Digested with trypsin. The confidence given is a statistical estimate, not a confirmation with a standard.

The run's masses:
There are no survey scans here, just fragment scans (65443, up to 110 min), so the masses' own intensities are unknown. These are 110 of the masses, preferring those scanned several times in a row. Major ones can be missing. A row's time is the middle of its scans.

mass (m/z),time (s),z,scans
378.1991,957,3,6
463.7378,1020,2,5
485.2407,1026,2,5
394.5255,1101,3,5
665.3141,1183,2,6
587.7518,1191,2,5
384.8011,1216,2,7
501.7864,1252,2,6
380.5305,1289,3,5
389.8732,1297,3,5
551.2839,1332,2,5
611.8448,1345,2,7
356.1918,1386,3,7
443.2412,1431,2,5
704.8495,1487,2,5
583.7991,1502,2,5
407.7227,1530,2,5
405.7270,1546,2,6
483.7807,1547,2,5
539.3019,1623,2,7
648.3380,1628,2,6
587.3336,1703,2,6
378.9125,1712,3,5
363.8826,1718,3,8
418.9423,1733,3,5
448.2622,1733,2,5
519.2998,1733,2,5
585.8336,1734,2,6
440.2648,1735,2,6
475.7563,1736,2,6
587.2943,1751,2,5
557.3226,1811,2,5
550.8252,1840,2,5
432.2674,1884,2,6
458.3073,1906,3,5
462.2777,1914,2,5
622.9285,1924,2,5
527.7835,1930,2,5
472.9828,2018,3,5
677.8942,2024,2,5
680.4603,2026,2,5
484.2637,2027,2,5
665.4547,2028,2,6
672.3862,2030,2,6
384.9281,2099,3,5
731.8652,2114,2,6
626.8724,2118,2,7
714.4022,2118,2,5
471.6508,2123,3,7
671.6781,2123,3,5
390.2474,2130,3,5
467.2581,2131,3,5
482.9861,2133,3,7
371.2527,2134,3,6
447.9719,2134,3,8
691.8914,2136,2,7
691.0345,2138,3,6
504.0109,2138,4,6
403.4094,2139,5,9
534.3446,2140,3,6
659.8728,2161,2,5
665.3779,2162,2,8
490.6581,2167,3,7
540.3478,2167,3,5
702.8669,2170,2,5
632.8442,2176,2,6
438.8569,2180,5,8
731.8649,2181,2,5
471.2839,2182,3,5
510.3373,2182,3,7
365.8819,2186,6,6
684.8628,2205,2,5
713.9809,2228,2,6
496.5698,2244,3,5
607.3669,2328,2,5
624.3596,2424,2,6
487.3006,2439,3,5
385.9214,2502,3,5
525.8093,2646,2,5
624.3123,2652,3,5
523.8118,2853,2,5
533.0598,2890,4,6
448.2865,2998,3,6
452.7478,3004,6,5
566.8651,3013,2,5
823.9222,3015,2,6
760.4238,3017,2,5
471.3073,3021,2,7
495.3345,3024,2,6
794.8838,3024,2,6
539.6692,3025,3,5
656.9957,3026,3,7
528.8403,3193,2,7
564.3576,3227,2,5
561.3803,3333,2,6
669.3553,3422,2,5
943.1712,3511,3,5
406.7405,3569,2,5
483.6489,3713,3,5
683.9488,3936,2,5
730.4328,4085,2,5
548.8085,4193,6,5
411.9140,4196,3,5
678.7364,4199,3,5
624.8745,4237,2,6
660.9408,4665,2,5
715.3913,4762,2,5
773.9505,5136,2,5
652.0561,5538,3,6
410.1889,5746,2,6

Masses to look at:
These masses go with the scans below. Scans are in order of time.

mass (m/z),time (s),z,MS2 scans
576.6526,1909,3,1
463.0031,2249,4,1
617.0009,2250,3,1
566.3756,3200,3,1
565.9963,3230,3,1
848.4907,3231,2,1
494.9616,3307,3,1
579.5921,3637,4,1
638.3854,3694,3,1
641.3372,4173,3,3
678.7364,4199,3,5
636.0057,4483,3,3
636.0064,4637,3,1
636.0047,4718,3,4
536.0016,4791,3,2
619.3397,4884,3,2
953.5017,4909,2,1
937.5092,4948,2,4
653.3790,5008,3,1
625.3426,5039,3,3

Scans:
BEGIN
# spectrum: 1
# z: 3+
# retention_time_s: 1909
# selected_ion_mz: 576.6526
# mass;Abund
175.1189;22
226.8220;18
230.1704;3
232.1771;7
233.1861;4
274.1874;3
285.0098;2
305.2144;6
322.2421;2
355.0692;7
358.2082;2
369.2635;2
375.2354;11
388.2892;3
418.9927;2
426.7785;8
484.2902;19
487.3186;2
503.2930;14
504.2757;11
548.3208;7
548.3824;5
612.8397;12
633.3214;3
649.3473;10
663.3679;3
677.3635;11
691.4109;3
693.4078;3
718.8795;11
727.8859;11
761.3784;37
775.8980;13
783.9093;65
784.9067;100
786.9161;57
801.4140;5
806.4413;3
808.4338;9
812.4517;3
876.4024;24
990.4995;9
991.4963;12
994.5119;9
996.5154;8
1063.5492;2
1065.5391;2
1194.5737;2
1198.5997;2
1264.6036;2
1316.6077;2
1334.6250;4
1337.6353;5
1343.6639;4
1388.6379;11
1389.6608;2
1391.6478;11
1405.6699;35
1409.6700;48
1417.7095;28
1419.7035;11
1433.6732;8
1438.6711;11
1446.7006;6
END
First choice: [TMTpro]-K[TMTpro]DDQEETVR
Chance of being right: 0.99
Assignments:
y1 175.12
y2 274.19
tag ion 305.21
y3-NH3 358.21
b1^2 369.26
y3 375.24
b2^2 426.78
b3^2 484.29
y4 504.28
b4^2 548.32
b5^2 612.84
y5 633.32
b6^2 677.36
b7-H2O^2 718.88
b7^2 727.89
y6 761.38
y7 876.40

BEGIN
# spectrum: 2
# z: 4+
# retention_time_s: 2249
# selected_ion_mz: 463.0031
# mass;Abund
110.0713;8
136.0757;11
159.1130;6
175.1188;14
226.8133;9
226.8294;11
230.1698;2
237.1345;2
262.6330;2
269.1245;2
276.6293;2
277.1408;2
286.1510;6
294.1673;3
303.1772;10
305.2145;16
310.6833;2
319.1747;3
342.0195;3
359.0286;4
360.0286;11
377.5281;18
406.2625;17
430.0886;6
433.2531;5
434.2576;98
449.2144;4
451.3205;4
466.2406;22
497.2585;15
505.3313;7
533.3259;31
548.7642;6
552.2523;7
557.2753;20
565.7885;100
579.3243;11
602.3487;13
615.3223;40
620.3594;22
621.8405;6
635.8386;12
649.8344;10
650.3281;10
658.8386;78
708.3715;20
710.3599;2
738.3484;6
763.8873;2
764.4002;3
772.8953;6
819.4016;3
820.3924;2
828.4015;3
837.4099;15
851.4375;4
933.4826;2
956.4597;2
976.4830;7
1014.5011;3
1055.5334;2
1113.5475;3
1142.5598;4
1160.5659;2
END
First choice: [TMTpro]-EVSVHREEIYQR
Chance of being right: 0.99
Assignments:
imm H 110.07
imm Y 136.08
y1 175.12
internal VH 237.13
y2-NH3 286.15
internal HR 294.17
y2 303.18
tag ion 305.21
y8^3 377.53
a1 406.26
b1 434.26
y3-NH3 449.21
y3 466.24
y7^2 497.26
a2 505.33
b2 533.33
internal HREE 552.25
y8-NH3^2 557.28
y8^2 565.79
y4 579.32
b3-H2O 602.35
y9^2 615.32
b3 620.36
b8^2 635.84
y10-H2O^2 649.83
y10-NH3^2 650.33
y10^2 658.84
y5 708.37
y6-H2O 819.40
y6 837.41
y7-NH3 976.48
y8-NH3 1113.55

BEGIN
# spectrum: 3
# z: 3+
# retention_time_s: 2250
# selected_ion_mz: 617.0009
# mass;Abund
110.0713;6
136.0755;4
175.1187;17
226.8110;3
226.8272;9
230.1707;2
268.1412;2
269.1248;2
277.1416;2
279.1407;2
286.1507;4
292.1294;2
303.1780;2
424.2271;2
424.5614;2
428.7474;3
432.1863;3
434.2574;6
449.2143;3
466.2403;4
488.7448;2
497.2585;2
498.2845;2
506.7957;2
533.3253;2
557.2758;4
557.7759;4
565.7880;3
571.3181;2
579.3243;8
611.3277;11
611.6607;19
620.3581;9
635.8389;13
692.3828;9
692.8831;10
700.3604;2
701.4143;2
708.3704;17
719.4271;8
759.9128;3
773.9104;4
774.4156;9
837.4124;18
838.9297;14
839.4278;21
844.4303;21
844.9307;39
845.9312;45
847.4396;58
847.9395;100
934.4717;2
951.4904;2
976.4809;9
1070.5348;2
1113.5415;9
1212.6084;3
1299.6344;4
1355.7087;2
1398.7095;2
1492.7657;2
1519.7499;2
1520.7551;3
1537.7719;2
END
Same neutral mass as scan 2, in a different charge state and at about the same time. Shared peaks include scan 2's y1, y2, y3, y4, y5, y6, y7^2 and y8^2.
First choice: [TMTpro]-EVSVHREEIYQR
Chance of being right: 0.99
Assignments:
imm H 110.07
imm Y 136.08
y1 175.12
y2-NH3 286.15
y2 303.18
b5^2 428.75
b1 434.26
y3-NH3 449.21
y3 466.24
y7-NH3^2 488.74
y7^2 497.26
b6-NH3^2 498.28
b6^2 506.80
b2 533.33
y8-NH3^2 557.28
y8-NH3^2 13C 557.78
y8^2 565.79
b7^2 571.32
y4 579.32
prec-NH3^3 611.33
prec-NH3^3 13C 611.66
b3 620.36
b8^2 635.84
b9^2 692.38
b9^2 13C 692.88
b4-H2O 701.41
y5 708.37
b4 719.43
b10^2 773.91
y6 837.41
y7-NH3 976.48
y8-NH3 1113.54
y9-NH3 1212.61
y10-NH3 1299.63
y11-NH3 1398.71

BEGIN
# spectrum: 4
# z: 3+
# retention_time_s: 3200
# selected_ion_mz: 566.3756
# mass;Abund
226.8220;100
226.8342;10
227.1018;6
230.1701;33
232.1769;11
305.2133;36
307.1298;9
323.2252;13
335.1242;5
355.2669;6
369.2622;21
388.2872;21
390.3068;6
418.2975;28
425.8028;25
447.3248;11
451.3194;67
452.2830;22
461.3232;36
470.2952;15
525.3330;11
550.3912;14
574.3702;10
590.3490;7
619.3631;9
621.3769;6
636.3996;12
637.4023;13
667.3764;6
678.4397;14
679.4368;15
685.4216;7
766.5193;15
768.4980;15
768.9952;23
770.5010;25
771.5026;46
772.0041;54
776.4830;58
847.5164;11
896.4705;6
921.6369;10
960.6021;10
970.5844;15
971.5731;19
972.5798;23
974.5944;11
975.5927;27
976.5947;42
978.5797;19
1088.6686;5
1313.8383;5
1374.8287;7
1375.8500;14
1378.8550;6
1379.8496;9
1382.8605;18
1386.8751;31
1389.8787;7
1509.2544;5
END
First choice: [TMTpro]-K[TMTpro]LAPEVK[TMTpro]
Chance of being right: 0.99
Assignments:
tag ion 305.21
b1^2 369.26
b2^2 425.80
y1 451.32
b3^2 461.32
y2 550.39
b5^2 574.37
y3 679.44
y4 776.48
y5 847.52
b3 921.64
y6 960.60

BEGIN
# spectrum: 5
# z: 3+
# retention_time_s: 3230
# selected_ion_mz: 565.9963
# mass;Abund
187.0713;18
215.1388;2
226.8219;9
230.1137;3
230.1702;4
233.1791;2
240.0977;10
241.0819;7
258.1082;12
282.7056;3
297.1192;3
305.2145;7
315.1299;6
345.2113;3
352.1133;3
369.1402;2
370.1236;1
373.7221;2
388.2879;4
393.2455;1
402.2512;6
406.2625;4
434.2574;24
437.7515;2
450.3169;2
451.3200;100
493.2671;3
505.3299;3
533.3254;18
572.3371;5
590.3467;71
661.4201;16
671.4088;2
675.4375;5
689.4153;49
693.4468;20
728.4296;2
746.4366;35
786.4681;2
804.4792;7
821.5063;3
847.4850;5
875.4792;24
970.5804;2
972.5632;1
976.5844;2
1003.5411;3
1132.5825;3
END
First choice: [TMTpro]-EVGVGEQEIK[TMTpro]
Chance of being right: 0.99
Assignments:
internal GE 187.07
internal EQ-CO 230.11
internal EQ-H2O 240.10
internal EQ 258.11
y2^2 282.71
internal GEQ-H2O 297.12
tag ion 305.21
internal GEQ 315.13
y4-H2O^2 402.25
a1 406.26
b1 434.26
y1 451.32
a2 505.33
b2 533.33
b3-H2O 572.34
b3 590.35
a4 661.42
b4-H2O 671.41
y3-H2O 675.44
b4 689.42
y3 693.45
b5-H2O 728.43
b5 746.44
y4-NH3 804.48
y4 821.51
a6 847.49
b6 875.48
b7 1003.54
b8 1132.58

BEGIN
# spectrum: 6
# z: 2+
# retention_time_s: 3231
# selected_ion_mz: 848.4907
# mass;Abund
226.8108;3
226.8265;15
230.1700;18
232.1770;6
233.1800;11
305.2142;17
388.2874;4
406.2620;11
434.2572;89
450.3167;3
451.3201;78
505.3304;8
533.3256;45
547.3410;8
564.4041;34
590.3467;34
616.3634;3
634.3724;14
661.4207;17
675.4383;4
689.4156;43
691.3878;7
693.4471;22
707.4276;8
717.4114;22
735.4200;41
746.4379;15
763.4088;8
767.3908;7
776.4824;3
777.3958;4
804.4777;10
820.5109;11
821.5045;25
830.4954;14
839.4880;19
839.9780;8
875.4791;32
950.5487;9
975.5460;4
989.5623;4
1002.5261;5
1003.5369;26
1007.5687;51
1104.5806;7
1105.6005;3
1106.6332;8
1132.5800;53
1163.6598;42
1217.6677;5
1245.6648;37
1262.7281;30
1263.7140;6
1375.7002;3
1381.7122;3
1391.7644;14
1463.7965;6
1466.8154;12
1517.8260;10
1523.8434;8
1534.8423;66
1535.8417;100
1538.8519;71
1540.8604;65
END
Same neutral mass as scan 5, at another charge and at about the same time. Shared peaks include that scan's b4, b5, b6, b7, b8, y1, y3 and y4.
First choice: [TMTpro]-EVGVGEQEIK[TMTpro]
Chance of being right: 0.99
Assignments:
tag ion 305.21
a1 406.26
b1 434.26
y1 451.32
a2 505.33
b2 533.33
y2 564.40
b3 590.35
a4 661.42
y3-H2O 675.44
b4 689.42
y3 693.45
b5 746.44
y4-NH3 804.48
y4 821.50
prec-H2O^2 839.49
prec-NH3^2 839.98
b6 875.48
y5 950.55
a7 975.55
y6-H2O 989.56
b7 1003.54
y6 1007.57
a8 1104.58
y7 1106.63
b8 1132.58
y8 1163.66
a9 1217.67
b9 1245.66
y9 1262.73

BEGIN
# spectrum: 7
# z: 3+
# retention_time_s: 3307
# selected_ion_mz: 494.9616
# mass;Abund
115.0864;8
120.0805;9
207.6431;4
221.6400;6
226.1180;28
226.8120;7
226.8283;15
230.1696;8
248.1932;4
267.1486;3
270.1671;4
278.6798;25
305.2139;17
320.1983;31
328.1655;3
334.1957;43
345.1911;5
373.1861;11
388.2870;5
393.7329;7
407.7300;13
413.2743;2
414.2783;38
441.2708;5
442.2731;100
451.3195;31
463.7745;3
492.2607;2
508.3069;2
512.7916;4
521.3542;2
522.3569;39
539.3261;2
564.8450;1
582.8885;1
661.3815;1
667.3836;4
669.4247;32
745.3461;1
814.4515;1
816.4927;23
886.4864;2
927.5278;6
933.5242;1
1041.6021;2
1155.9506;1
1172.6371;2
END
First choice: [TMTpro]-HPQFFAK[TMTpro]
Chance of being right: 0.99
Assignments:
imm F 120.08
b1^2 221.64
internal PQ 226.12
b2^2 270.17
tag ion 305.21
b3^2 334.20
internal PQF 373.19
b4^2 407.73
a1 414.28
b1 442.27
y1 451.32
y6-NH3^2 512.79
y2 522.36
b2 539.33
b3 667.38
y3 669.42
b4 814.45
y4 816.49
y5-NH3 927.53
y6 1041.60

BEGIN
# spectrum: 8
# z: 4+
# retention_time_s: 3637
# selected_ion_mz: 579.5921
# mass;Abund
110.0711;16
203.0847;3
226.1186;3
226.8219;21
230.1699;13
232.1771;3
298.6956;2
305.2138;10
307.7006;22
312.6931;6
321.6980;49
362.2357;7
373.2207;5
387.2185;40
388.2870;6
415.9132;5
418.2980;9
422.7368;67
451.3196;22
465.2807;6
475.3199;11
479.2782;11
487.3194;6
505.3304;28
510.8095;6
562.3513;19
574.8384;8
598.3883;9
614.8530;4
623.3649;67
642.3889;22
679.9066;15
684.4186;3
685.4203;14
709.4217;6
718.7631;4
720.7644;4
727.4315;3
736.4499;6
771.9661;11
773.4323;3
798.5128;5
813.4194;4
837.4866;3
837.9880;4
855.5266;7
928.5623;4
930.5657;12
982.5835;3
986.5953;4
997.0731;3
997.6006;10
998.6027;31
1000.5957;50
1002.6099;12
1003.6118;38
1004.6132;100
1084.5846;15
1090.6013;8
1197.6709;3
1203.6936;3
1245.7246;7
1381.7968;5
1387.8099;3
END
First choice: [TMTpro]-ISHMALLPQGQVERK[TMTpro]
Chance of being right: 0.99
Assignments:
imm H 110.07
internal MA 203.08
internal PQ 226.12
tag ion 305.21
b3-H2O^2 312.69
b3^2 321.70
b4^2 387.22
y8^3 415.91
b1 418.30
b5^2 422.74
y1 451.32
b6^2 479.28
b2-H2O 487.32
b2 505.33
y6^2 510.81
y7^2 574.84
y8-NH3^2 614.85
y8^2 623.36
b3 642.39
y9^2 679.91
y11^2 771.97
b4 773.43
y12^2 837.49
y12^2 13C 837.99
y6-H2O 1002.61
y8 1245.72

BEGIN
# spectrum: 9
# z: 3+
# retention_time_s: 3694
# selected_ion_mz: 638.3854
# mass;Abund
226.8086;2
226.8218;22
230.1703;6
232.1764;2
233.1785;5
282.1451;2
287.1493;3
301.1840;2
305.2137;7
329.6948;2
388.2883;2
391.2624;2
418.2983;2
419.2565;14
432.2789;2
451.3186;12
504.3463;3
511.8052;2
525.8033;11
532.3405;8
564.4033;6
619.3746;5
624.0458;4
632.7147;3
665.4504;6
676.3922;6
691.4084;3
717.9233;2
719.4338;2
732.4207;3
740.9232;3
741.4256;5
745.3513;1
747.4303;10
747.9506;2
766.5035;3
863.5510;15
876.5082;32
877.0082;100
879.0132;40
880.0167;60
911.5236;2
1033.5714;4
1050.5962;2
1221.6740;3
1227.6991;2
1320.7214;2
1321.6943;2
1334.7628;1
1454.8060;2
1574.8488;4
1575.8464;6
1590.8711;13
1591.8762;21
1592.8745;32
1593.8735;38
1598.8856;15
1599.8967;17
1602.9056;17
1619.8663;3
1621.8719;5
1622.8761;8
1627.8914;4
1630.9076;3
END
First choice: [TMTpro]-NISGAFRPTTLK[TMTpro]
Chance of being right: 0.99
Assignments:
tag ion 305.21
a1 391.26
b1 419.26
y5^2 432.28
y1 451.32
a2 504.35
b7^2 525.80
b2 532.34
y2 564.40
b3 619.37
prec-NH3^3 632.71
y3 665.45
b4 676.39
y10^2 691.41
a5 719.43
b5 747.43
y11^2 747.95
y4 766.50
y5 863.55
b7-NH3 1033.57
b7 1050.60

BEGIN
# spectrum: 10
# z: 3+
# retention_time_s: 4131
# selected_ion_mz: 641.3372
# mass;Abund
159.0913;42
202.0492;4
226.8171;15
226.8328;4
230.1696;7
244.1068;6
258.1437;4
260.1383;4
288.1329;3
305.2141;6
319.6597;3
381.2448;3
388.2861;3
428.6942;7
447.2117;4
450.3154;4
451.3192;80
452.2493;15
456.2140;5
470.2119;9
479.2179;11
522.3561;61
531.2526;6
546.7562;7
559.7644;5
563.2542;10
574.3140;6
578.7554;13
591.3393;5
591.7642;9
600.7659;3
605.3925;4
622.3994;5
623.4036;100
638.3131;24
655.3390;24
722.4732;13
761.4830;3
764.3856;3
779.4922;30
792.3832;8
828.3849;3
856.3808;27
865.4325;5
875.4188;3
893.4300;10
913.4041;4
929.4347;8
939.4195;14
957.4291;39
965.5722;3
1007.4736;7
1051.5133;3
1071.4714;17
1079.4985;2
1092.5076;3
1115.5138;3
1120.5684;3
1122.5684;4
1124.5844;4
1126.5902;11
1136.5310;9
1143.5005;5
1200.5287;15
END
First choice: [TMTpro]-M[Oxidation]GEW[Dioxidation]TWGVTAK[TMTpro]
Chance of being right: 0.90
Assignments:
imm W 159.09
internal WG 244.11
internal GVT 258.14
internal TW-CO 260.14
internal TW 288.13
tag ion 305.21
y5-H2O^2 381.24
y1 451.32
b1 452.25
y2 522.36
b3-CH4SO 574.31
y3-H2O 605.39
y3 623.40
b3 638.31
y4 722.47
y5-H2O 761.48
y5 779.49
b4-CH4SO 792.38
a4 828.38
b4 856.38
b5-CH4SO 893.43
a5 929.43
b5-H2O 939.42
b5 957.43
y6 965.57
a6 1115.51
b7-CH4SO 1136.53
b6 1143.50
b7 1200.53

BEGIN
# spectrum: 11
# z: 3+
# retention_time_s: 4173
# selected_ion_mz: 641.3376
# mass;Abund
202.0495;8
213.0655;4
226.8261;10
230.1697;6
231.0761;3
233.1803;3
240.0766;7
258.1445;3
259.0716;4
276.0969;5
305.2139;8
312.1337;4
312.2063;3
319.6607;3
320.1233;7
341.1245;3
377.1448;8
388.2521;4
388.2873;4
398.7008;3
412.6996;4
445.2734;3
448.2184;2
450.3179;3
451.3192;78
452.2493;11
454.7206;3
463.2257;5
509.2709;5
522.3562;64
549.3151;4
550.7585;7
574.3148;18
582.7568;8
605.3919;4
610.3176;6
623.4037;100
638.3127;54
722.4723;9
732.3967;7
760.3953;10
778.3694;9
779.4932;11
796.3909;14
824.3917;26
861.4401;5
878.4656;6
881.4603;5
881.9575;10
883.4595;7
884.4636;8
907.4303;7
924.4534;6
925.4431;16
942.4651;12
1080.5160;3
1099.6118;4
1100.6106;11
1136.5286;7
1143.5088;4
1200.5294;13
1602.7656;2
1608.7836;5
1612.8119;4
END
The same precursor as scan 10. A modification may sit on another residue here, which would move the fragments between the two sites. The peaks in common include that scan's b3, b6, b7, y1, y2, y3, y4 and y5.
First choice: [TMTpro]-M[Oxidation]GEWTW[Dioxidation]GVTAK[TMTpro]
Chance of being right: 0.90
Assignments:
internal GVT 258.14
internal W[Dioxidation]G 276.10
tag ion 305.21
y3^2 312.21
internal TW[Dioxidation] 320.12
internal TW[Dioxidation]G 377.14
b2-CH4SO 445.27
y1 451.32
b1 452.25
b2 509.27
y2 522.36
b3-CH4SO 574.31
y3-H2O 605.39
a3 610.32
y3 623.40
b3 638.31
y4 722.47
b4-CH4SO 760.40
y5 779.49
b4 824.39
b5-CH4SO 861.44
b5-H2O 907.43
b5 925.44
b7-CH4SO 1136.53
b6 1143.51
b7 1200.53

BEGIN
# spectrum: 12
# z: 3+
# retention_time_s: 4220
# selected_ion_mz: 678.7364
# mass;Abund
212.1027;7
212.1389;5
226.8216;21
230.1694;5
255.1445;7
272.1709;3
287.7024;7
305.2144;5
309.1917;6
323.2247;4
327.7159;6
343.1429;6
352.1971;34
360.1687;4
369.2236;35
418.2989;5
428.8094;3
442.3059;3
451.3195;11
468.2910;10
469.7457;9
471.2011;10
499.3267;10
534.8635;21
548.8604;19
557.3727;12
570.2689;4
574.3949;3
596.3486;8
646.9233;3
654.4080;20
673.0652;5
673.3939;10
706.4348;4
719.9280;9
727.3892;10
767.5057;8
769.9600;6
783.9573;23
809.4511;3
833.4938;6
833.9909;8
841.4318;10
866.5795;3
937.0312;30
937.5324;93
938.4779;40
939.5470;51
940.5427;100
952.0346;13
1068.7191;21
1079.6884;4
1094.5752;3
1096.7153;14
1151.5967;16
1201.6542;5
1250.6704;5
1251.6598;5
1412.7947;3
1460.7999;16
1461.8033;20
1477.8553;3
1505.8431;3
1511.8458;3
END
First choice: [TMTpro]-LRPLVGGVPNMQVPPR
Chance of being right: 0.99
Assignments:
internal PN 212.10
y2-NH3 255.14
y2 272.17
b2^2 287.70
tag ion 305.21
b3-NH3^2 327.72
internal PNM 343.14
y3-NH3 352.20
y3 369.22
b1 418.30
b5^2 442.31
y4 468.29
y8^2 469.75
internal PNMQ 471.20
b7^2 499.33
b8^2 548.86
b2-NH3 557.37
internal PNMQV 570.27
b2 574.39
y5 596.35
b10^2 654.41
prec-NH3^3 673.07
prec-NH3^3 13C 673.39
b11^2 719.93
y6 727.39
b4-NH3 767.51
b12^2 783.96
b13^2 833.49
b13^2 13C 833.99
y7 841.43
b5-NH3 866.58
y8 938.48
a8 1068.72
b8-NH3 1079.69
y10 1094.58
b8 1096.72
y11 1151.60
y12 1250.67
y14 1460.80
y14 13C 1461.80

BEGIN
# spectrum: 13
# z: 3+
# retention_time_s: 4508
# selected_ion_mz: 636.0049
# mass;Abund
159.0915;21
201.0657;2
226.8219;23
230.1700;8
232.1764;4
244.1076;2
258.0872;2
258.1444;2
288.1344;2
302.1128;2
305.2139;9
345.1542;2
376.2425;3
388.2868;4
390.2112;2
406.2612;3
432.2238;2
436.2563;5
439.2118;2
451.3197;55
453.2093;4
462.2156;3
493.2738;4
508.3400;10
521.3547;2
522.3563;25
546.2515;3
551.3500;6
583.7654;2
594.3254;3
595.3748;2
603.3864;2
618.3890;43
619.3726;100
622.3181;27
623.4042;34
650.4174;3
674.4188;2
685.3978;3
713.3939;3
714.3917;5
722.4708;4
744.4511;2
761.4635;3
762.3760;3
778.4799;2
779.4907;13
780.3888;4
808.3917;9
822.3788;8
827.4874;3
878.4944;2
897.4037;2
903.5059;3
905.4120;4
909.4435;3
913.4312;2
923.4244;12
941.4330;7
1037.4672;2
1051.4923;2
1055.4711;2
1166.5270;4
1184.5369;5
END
Compared with scan 10, the neutral mass is about 16.00 Da lighter. Recurring here: that scan's y1, y2, y3, y4 and y5. Moved by the same mass: scan 10's b1 to 436.26, b3 to 622.32, b7 to 1184.54.
First choice: [TMTpro]-MGEW[Oxidation]TW[Oxidation]GVTAK[TMTpro]
Chance of being right: 0.75
Assignments:
imm W 159.09
internal GVT 258.14
tag ion 305.21
b1 436.26
y1 451.32
b2 493.27
y2 522.36
a3 594.33
b3 622.32
y3 623.40
y4 722.47
y5 779.49
b7-H2O 1166.53
b7 1184.54

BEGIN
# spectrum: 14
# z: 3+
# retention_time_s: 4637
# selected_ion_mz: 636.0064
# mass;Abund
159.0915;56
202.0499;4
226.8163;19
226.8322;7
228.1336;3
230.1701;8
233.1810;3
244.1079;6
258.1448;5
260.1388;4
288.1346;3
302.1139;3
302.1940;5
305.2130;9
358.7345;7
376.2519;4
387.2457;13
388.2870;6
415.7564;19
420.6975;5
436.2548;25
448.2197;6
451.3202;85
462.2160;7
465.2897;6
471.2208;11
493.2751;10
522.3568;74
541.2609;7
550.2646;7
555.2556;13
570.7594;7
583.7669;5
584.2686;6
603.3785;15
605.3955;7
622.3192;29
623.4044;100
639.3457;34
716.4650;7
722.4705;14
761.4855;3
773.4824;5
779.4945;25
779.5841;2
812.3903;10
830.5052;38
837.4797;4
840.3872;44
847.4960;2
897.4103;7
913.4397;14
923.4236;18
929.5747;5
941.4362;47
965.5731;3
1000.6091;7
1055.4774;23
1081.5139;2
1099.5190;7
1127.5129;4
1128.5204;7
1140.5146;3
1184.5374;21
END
Against scan 10, the neutral mass is about 15.99 Da lighter. Shared peaks include scan 10's y1, y2, y3, y4, y5 and y6. Shifted by that mass: that scan's b1 to 436.25, b3 to 622.32, b4 to 840.39, b5 to 941.44, b6 to 1127.51.
First choice: [TMTpro]-MGEW[Dioxidation]TWGVTAK[TMTpro]
Chance of being right: 0.90
Assignments:
imm W 159.09
internal WG 244.11
internal GVT 258.14
internal TW-CO 260.14
internal TW 288.13
tag ion 305.21
b1 436.25
y1 451.32
b2 493.28
y2 522.36
y3-H2O 605.40
b3 622.32
y3 623.40
y4 722.47
y5-H2O 761.49
y5 779.49
a4 812.39
b4 840.39
a5 913.44
b5-H2O 923.42
b5 941.44
y6 965.57
a6 1099.52
b6 1127.51
b7 1184.54

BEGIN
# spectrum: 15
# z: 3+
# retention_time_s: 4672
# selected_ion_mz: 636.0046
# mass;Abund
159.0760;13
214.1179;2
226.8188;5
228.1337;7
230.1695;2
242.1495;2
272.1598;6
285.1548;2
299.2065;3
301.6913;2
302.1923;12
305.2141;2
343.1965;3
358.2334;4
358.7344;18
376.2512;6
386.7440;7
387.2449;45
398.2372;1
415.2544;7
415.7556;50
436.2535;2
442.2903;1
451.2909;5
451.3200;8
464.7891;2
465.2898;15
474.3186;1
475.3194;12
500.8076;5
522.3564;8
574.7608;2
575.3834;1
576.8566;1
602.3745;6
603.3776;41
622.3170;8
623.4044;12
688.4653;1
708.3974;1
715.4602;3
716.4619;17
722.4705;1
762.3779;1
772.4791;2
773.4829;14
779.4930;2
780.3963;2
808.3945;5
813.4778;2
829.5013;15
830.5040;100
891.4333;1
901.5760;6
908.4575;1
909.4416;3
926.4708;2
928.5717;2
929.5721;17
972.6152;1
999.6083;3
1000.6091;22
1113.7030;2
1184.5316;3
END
First choice: [TMTpro]-MGEWTW[Dioxidation]GVTAK[TMTpro]
Chance of being right: 0.40
Assignments:
tag ion 305.21
b1 436.25
y1 451.32
y2 522.36
b3 622.32
y3 623.40
y4 722.47
y5 779.49
a4 780.40
b4 808.39
b5-H2O 891.43
b5 909.44
b7 1184.53

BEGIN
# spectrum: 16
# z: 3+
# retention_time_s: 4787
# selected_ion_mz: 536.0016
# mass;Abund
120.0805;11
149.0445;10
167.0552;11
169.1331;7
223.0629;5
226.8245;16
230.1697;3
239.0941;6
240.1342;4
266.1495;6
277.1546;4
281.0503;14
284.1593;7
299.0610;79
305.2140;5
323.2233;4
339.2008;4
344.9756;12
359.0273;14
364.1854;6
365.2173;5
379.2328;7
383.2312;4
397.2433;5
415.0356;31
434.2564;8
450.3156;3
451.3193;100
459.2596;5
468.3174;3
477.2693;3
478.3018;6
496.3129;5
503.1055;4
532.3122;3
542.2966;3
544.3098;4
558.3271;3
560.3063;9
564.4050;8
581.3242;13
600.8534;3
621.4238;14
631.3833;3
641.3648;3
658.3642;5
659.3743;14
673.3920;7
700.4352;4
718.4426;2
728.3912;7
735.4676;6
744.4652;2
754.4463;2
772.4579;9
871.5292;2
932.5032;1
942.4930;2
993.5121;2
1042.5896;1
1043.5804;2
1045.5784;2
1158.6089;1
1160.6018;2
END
First choice: VPVSIYLVNGIK[TMTpro]
Chance of being right: 0.95
Assignments:
a2 169.13
internal PVS-H2O 266.15
internal PVS 284.16
tag ion 305.21
internal SIY 364.19
b4-H2O 365.22
b4 383.23
internal PVSI 397.24
y1 451.32
a5 468.32
internal SIYL 477.27
b5-H2O 478.30
b5 496.31
internal PVSIY 560.31
y2 564.41
y3 621.42
a6 631.38
b6-H2O 641.36
b6 659.37
internal PVSIYL 673.39
y4-NH3 718.44
y4 735.47
a7 744.47
b7-H2O 754.45
b7 772.46
b8 871.53
b10 1042.59

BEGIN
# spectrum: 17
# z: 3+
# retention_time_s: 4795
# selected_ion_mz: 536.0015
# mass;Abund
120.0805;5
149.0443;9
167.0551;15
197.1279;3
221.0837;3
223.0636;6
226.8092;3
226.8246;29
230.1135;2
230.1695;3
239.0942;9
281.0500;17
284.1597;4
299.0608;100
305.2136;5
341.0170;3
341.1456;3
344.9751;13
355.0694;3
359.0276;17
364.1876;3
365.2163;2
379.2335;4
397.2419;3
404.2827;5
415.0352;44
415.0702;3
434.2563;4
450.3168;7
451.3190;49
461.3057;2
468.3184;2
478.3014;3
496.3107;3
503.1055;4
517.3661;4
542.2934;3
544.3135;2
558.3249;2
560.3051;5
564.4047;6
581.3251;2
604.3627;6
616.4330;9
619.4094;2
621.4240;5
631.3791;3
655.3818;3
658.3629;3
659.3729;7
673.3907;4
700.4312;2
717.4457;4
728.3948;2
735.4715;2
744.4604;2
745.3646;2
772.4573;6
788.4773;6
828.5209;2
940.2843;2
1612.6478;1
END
The same precursor as scan 16 and at about the same time. Shared peaks include scan 16's b5, b6, b7, y1, y2, y3 and y4.
First choice: VPVSIYLVNGIK[TMTpro]
Chance of being right: 0.99
Assignments:
b2 197.13
tag ion 305.21
b4-H2O 365.22
y1 451.32
a5 468.32
b5-H2O 478.30
b5 496.31
y2 564.40
y3 621.42
a6 631.38
b6 659.37
y4 735.47
a7 744.46
b7 772.46

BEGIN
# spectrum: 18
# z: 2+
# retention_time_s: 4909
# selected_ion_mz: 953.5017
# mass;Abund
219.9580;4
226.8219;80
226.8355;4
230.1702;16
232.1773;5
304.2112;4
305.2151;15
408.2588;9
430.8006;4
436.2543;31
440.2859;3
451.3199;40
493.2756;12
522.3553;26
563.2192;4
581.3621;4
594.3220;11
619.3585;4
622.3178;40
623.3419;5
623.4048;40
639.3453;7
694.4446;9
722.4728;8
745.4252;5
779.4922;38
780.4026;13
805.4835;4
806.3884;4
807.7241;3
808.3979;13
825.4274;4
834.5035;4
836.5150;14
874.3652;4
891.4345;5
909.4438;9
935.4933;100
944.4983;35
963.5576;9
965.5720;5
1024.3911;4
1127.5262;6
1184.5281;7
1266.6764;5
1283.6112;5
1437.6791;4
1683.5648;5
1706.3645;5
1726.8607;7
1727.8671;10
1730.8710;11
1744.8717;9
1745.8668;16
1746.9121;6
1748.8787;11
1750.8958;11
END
Same neutral mass as scan 14, in a different charge state, but 5 min later. A modification may sit on another residue here, which would move the fragments between the two sites. Shared peaks include that scan's b2, b3, b7, y1, y2, y3, y4 and y5.
First choice: [TMTpro]-MGEWTW[Dioxidation]GVTAK[TMTpro]
Chance of being right: 0.90
Assignments:
tag ion 305.22
a1 408.26
b1 436.25
y1 451.32
b2 493.28
y2 522.36
a3 594.32
b3 622.32
y3 623.40
y4 722.47
y5 779.49
a4 780.40
b4 808.40
b5-H2O 891.43
b5 909.44
prec-H2O^2 944.50
b7 1184.53
y8-H2O 1266.68
b8 1283.61
b10-H2O 1437.68

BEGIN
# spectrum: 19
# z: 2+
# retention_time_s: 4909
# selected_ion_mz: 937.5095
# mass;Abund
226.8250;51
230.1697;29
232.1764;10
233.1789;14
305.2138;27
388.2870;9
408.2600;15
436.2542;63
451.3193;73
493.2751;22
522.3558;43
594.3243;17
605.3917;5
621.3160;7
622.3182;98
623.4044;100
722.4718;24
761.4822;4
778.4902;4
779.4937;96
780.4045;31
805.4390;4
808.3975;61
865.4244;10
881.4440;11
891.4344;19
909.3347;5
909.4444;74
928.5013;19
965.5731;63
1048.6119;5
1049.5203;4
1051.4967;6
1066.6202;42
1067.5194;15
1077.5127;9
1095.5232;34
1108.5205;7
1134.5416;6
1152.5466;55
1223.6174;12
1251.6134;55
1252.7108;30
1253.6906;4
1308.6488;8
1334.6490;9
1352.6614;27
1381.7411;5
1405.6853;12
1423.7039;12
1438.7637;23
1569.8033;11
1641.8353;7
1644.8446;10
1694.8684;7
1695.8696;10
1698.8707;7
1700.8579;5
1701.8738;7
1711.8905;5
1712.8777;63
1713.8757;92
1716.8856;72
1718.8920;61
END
Against scan 18, the neutral mass is about 31.98 Da lighter. The peaks in common include scan 18's b3, b4, b5, y1, y2, y3, y4 and y5. Shifted by that mass: that scan's b7 to 1152.55, b8 to 1251.61.
First choice: [TMTpro]-MGEWTWGVTAK[TMTpro]
Chance of being right: 0.99
Assignments:
tag ion 305.21
a1 408.26
b1 436.25
y1 451.32
b2 493.28
y2 522.36
a3 594.32
y3-H2O 605.39
b3 622.32
y3 623.40
y4 722.47
y5-H2O 761.48
y5 779.49
a4 780.40
b4 808.40
a5 881.44
b5-H2O 891.43
b5 909.44
prec-H2O^2 928.50
y6 965.57
y7-H2O 1048.61
y7 1066.62
b6-H2O 1077.51
b6 1095.52
b7-H2O 1134.54
b7 1152.55
a8 1223.62
b8 1251.61
y8 1252.71
b9-H2O 1334.65
b9 1352.66
y9 1381.74
b10-H2O 1405.69
b10 1423.70
y10 1438.76

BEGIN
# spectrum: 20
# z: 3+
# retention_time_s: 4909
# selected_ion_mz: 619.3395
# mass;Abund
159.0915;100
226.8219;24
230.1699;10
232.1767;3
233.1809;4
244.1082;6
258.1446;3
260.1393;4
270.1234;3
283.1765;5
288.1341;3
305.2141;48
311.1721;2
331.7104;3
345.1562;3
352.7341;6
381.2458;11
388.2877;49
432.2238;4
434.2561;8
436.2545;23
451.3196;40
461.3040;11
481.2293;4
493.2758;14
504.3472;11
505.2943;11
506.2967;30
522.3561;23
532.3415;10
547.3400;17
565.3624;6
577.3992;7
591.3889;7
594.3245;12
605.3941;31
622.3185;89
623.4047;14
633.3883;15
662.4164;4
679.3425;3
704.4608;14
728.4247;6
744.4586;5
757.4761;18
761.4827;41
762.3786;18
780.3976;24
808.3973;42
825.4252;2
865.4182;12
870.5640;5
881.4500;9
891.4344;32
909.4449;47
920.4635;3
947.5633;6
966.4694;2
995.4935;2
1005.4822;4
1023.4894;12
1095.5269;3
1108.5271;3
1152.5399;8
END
Against scan 19, this peptide measures about 18.01 Da lighter. Shared peaks include that scan's b2, b3, b4, b5, b6, b7, y1 and y2. Shifted by that mass: scan 19's y3 to 605.39, y4 to 704.46, y5 to 761.48, y6 to 947.56.
First choice: [TMTpro]-MGEWTWGVT[Dehydrated]AK[TMTpro]
Chance of being right: 0.80
Assignments:
imm W 159.09
internal WG 244.11
internal WT-CO 260.14
internal WT-H2O 270.12
internal WT 288.13
tag ion 305.21
internal GVT[Dehydrated]A 311.17
internal TWG 345.16
y4^2 352.73
y5^2 381.25
b1 436.25
y1 451.32
b2 493.28
y2-H2O 504.35
y2 522.36
a3 594.32
y3 605.39
b3 622.32
y4 704.46
y5-NH3 744.46
y5 761.48
a4 780.40
b4 808.40
a5 881.45
b5-H2O 891.43
b5 909.44
y6 947.56
b6 1095.53
b7 1152.54

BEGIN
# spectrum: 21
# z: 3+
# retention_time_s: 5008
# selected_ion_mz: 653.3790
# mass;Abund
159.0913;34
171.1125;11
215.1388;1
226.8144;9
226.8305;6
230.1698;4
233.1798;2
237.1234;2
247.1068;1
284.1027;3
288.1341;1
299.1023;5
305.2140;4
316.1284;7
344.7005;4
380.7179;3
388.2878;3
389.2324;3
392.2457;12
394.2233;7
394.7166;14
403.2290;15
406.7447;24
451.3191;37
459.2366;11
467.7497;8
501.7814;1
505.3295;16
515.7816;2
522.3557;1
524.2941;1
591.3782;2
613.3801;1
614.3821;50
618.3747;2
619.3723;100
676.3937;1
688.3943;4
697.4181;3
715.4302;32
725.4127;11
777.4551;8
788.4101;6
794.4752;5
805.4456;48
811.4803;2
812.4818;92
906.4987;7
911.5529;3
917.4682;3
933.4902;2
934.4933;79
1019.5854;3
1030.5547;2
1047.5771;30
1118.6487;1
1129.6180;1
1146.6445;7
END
First choice: [TMTpro]-SLNWELVPTYK[TMTpro]
Chance of being right: 0.99
Assignments:
imm W 159.09
internal WE-CO 288.13
tag ion 305.21
internal WE 316.13
b1 392.25
y4^2 406.74
y1 451.32
b2 505.33
a3 591.38
y2 614.38
b3 619.37
y3-H2O 697.42
y3 715.43
a4 777.46
y4-H2O 794.48
b4 805.45
y4 812.48
a5 906.50
y5 911.55
b5-NH3 917.47
b5 934.49
a6 1019.59
b6-NH3 1030.55
b6 1047.58
a7 1118.65
b7-NH3 1129.62
b7 1146.64

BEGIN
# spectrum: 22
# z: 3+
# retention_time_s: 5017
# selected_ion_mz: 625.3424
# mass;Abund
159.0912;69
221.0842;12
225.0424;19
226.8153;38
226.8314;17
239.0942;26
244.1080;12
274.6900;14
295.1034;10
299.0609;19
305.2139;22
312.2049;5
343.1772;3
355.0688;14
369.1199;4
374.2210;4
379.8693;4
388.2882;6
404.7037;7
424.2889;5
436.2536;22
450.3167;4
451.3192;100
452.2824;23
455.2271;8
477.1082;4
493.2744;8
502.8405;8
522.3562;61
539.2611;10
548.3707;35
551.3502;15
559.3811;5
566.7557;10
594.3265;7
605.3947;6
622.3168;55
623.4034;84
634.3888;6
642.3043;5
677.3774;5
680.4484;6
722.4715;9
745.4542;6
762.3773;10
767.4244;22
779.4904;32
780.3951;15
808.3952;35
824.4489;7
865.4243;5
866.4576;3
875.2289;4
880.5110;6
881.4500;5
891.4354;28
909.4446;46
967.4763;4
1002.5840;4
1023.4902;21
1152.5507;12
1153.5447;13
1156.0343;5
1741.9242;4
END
Same neutral mass as scan 19, in a different charge state, but 2 min later. Recurring here: scan 19's b4, b5, b7, y1, y2, y3, y4 and y5.
First choice: [TMTpro]-MGEWTWGVTAK[TMTpro]
Chance of being right: 0.99
Assignments:
imm W 159.09
internal WG 244.11
tag ion 305.21
y3^2 312.20
internal WGV 343.18
b1 436.25
y1 451.32
b2 493.27
y2 522.36
a3 594.33
y3-H2O 605.39
b3 622.32
y3 623.40
y4 722.47
y5 779.49
b4 808.40
a5 881.45
b5-H2O 891.44
b5 909.44
b7 1152.55
b7 13C 1153.54

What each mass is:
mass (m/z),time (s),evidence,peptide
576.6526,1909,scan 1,[TMTpro]-K[TMTpro]DDQEETVR
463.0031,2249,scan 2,[TMTpro]-EVSVHREEIYQR
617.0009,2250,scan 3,[TMTpro]-EVSVHREEIYQR
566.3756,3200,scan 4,[TMTpro]-K[TMTpro]LAPEVK[TMTpro]
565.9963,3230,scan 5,[TMTpro]-EVGVGEQEIK[TMTpro]
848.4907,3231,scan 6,[TMTpro]-EVGVGEQEIK[TMTpro]
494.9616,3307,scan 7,[TMTpro]-HPQFFAK[TMTpro]
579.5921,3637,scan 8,[TMTpro]-ISHMALLPQGQVERK[TMTpro]
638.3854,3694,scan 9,[TMTpro]-NISGAFRPTTLK[TMTpro]
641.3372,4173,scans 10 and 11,[TMTpro]-M[Oxidation]GEWTW[Dioxidation]GVTAK[TMTpro]
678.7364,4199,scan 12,[TMTpro]-LRPLVGGVPNMQVPPR
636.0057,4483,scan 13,[TMTpro]-MGEW[Oxidation]TW[Oxidation]GVTAK[TMTpro] (uncertain)
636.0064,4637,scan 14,[TMTpro]-MGEW[Dioxidation]TWGVTAK[TMTpro]
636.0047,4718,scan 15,[TMTpro]-MGEWTW[Dioxidation]GVTAK[TMTpro] (only a guess)
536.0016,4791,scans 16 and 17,VPVSIYLVNGIK[TMTpro]
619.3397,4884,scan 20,[TMTpro]-MGEWTWGVT[Dehydrated]AK[TMTpro] (uncertain)
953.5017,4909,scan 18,[TMTpro]-MGEWTW[Dioxidation]GVTAK[TMTpro]
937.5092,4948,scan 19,[TMTpro]-MGEWTWGVTAK[TMTpro]
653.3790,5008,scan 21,[TMTpro]-SLNWELVPTYK[TMTpro]
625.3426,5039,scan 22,[TMTpro]-MGEWTWGVTAK[TMTpro]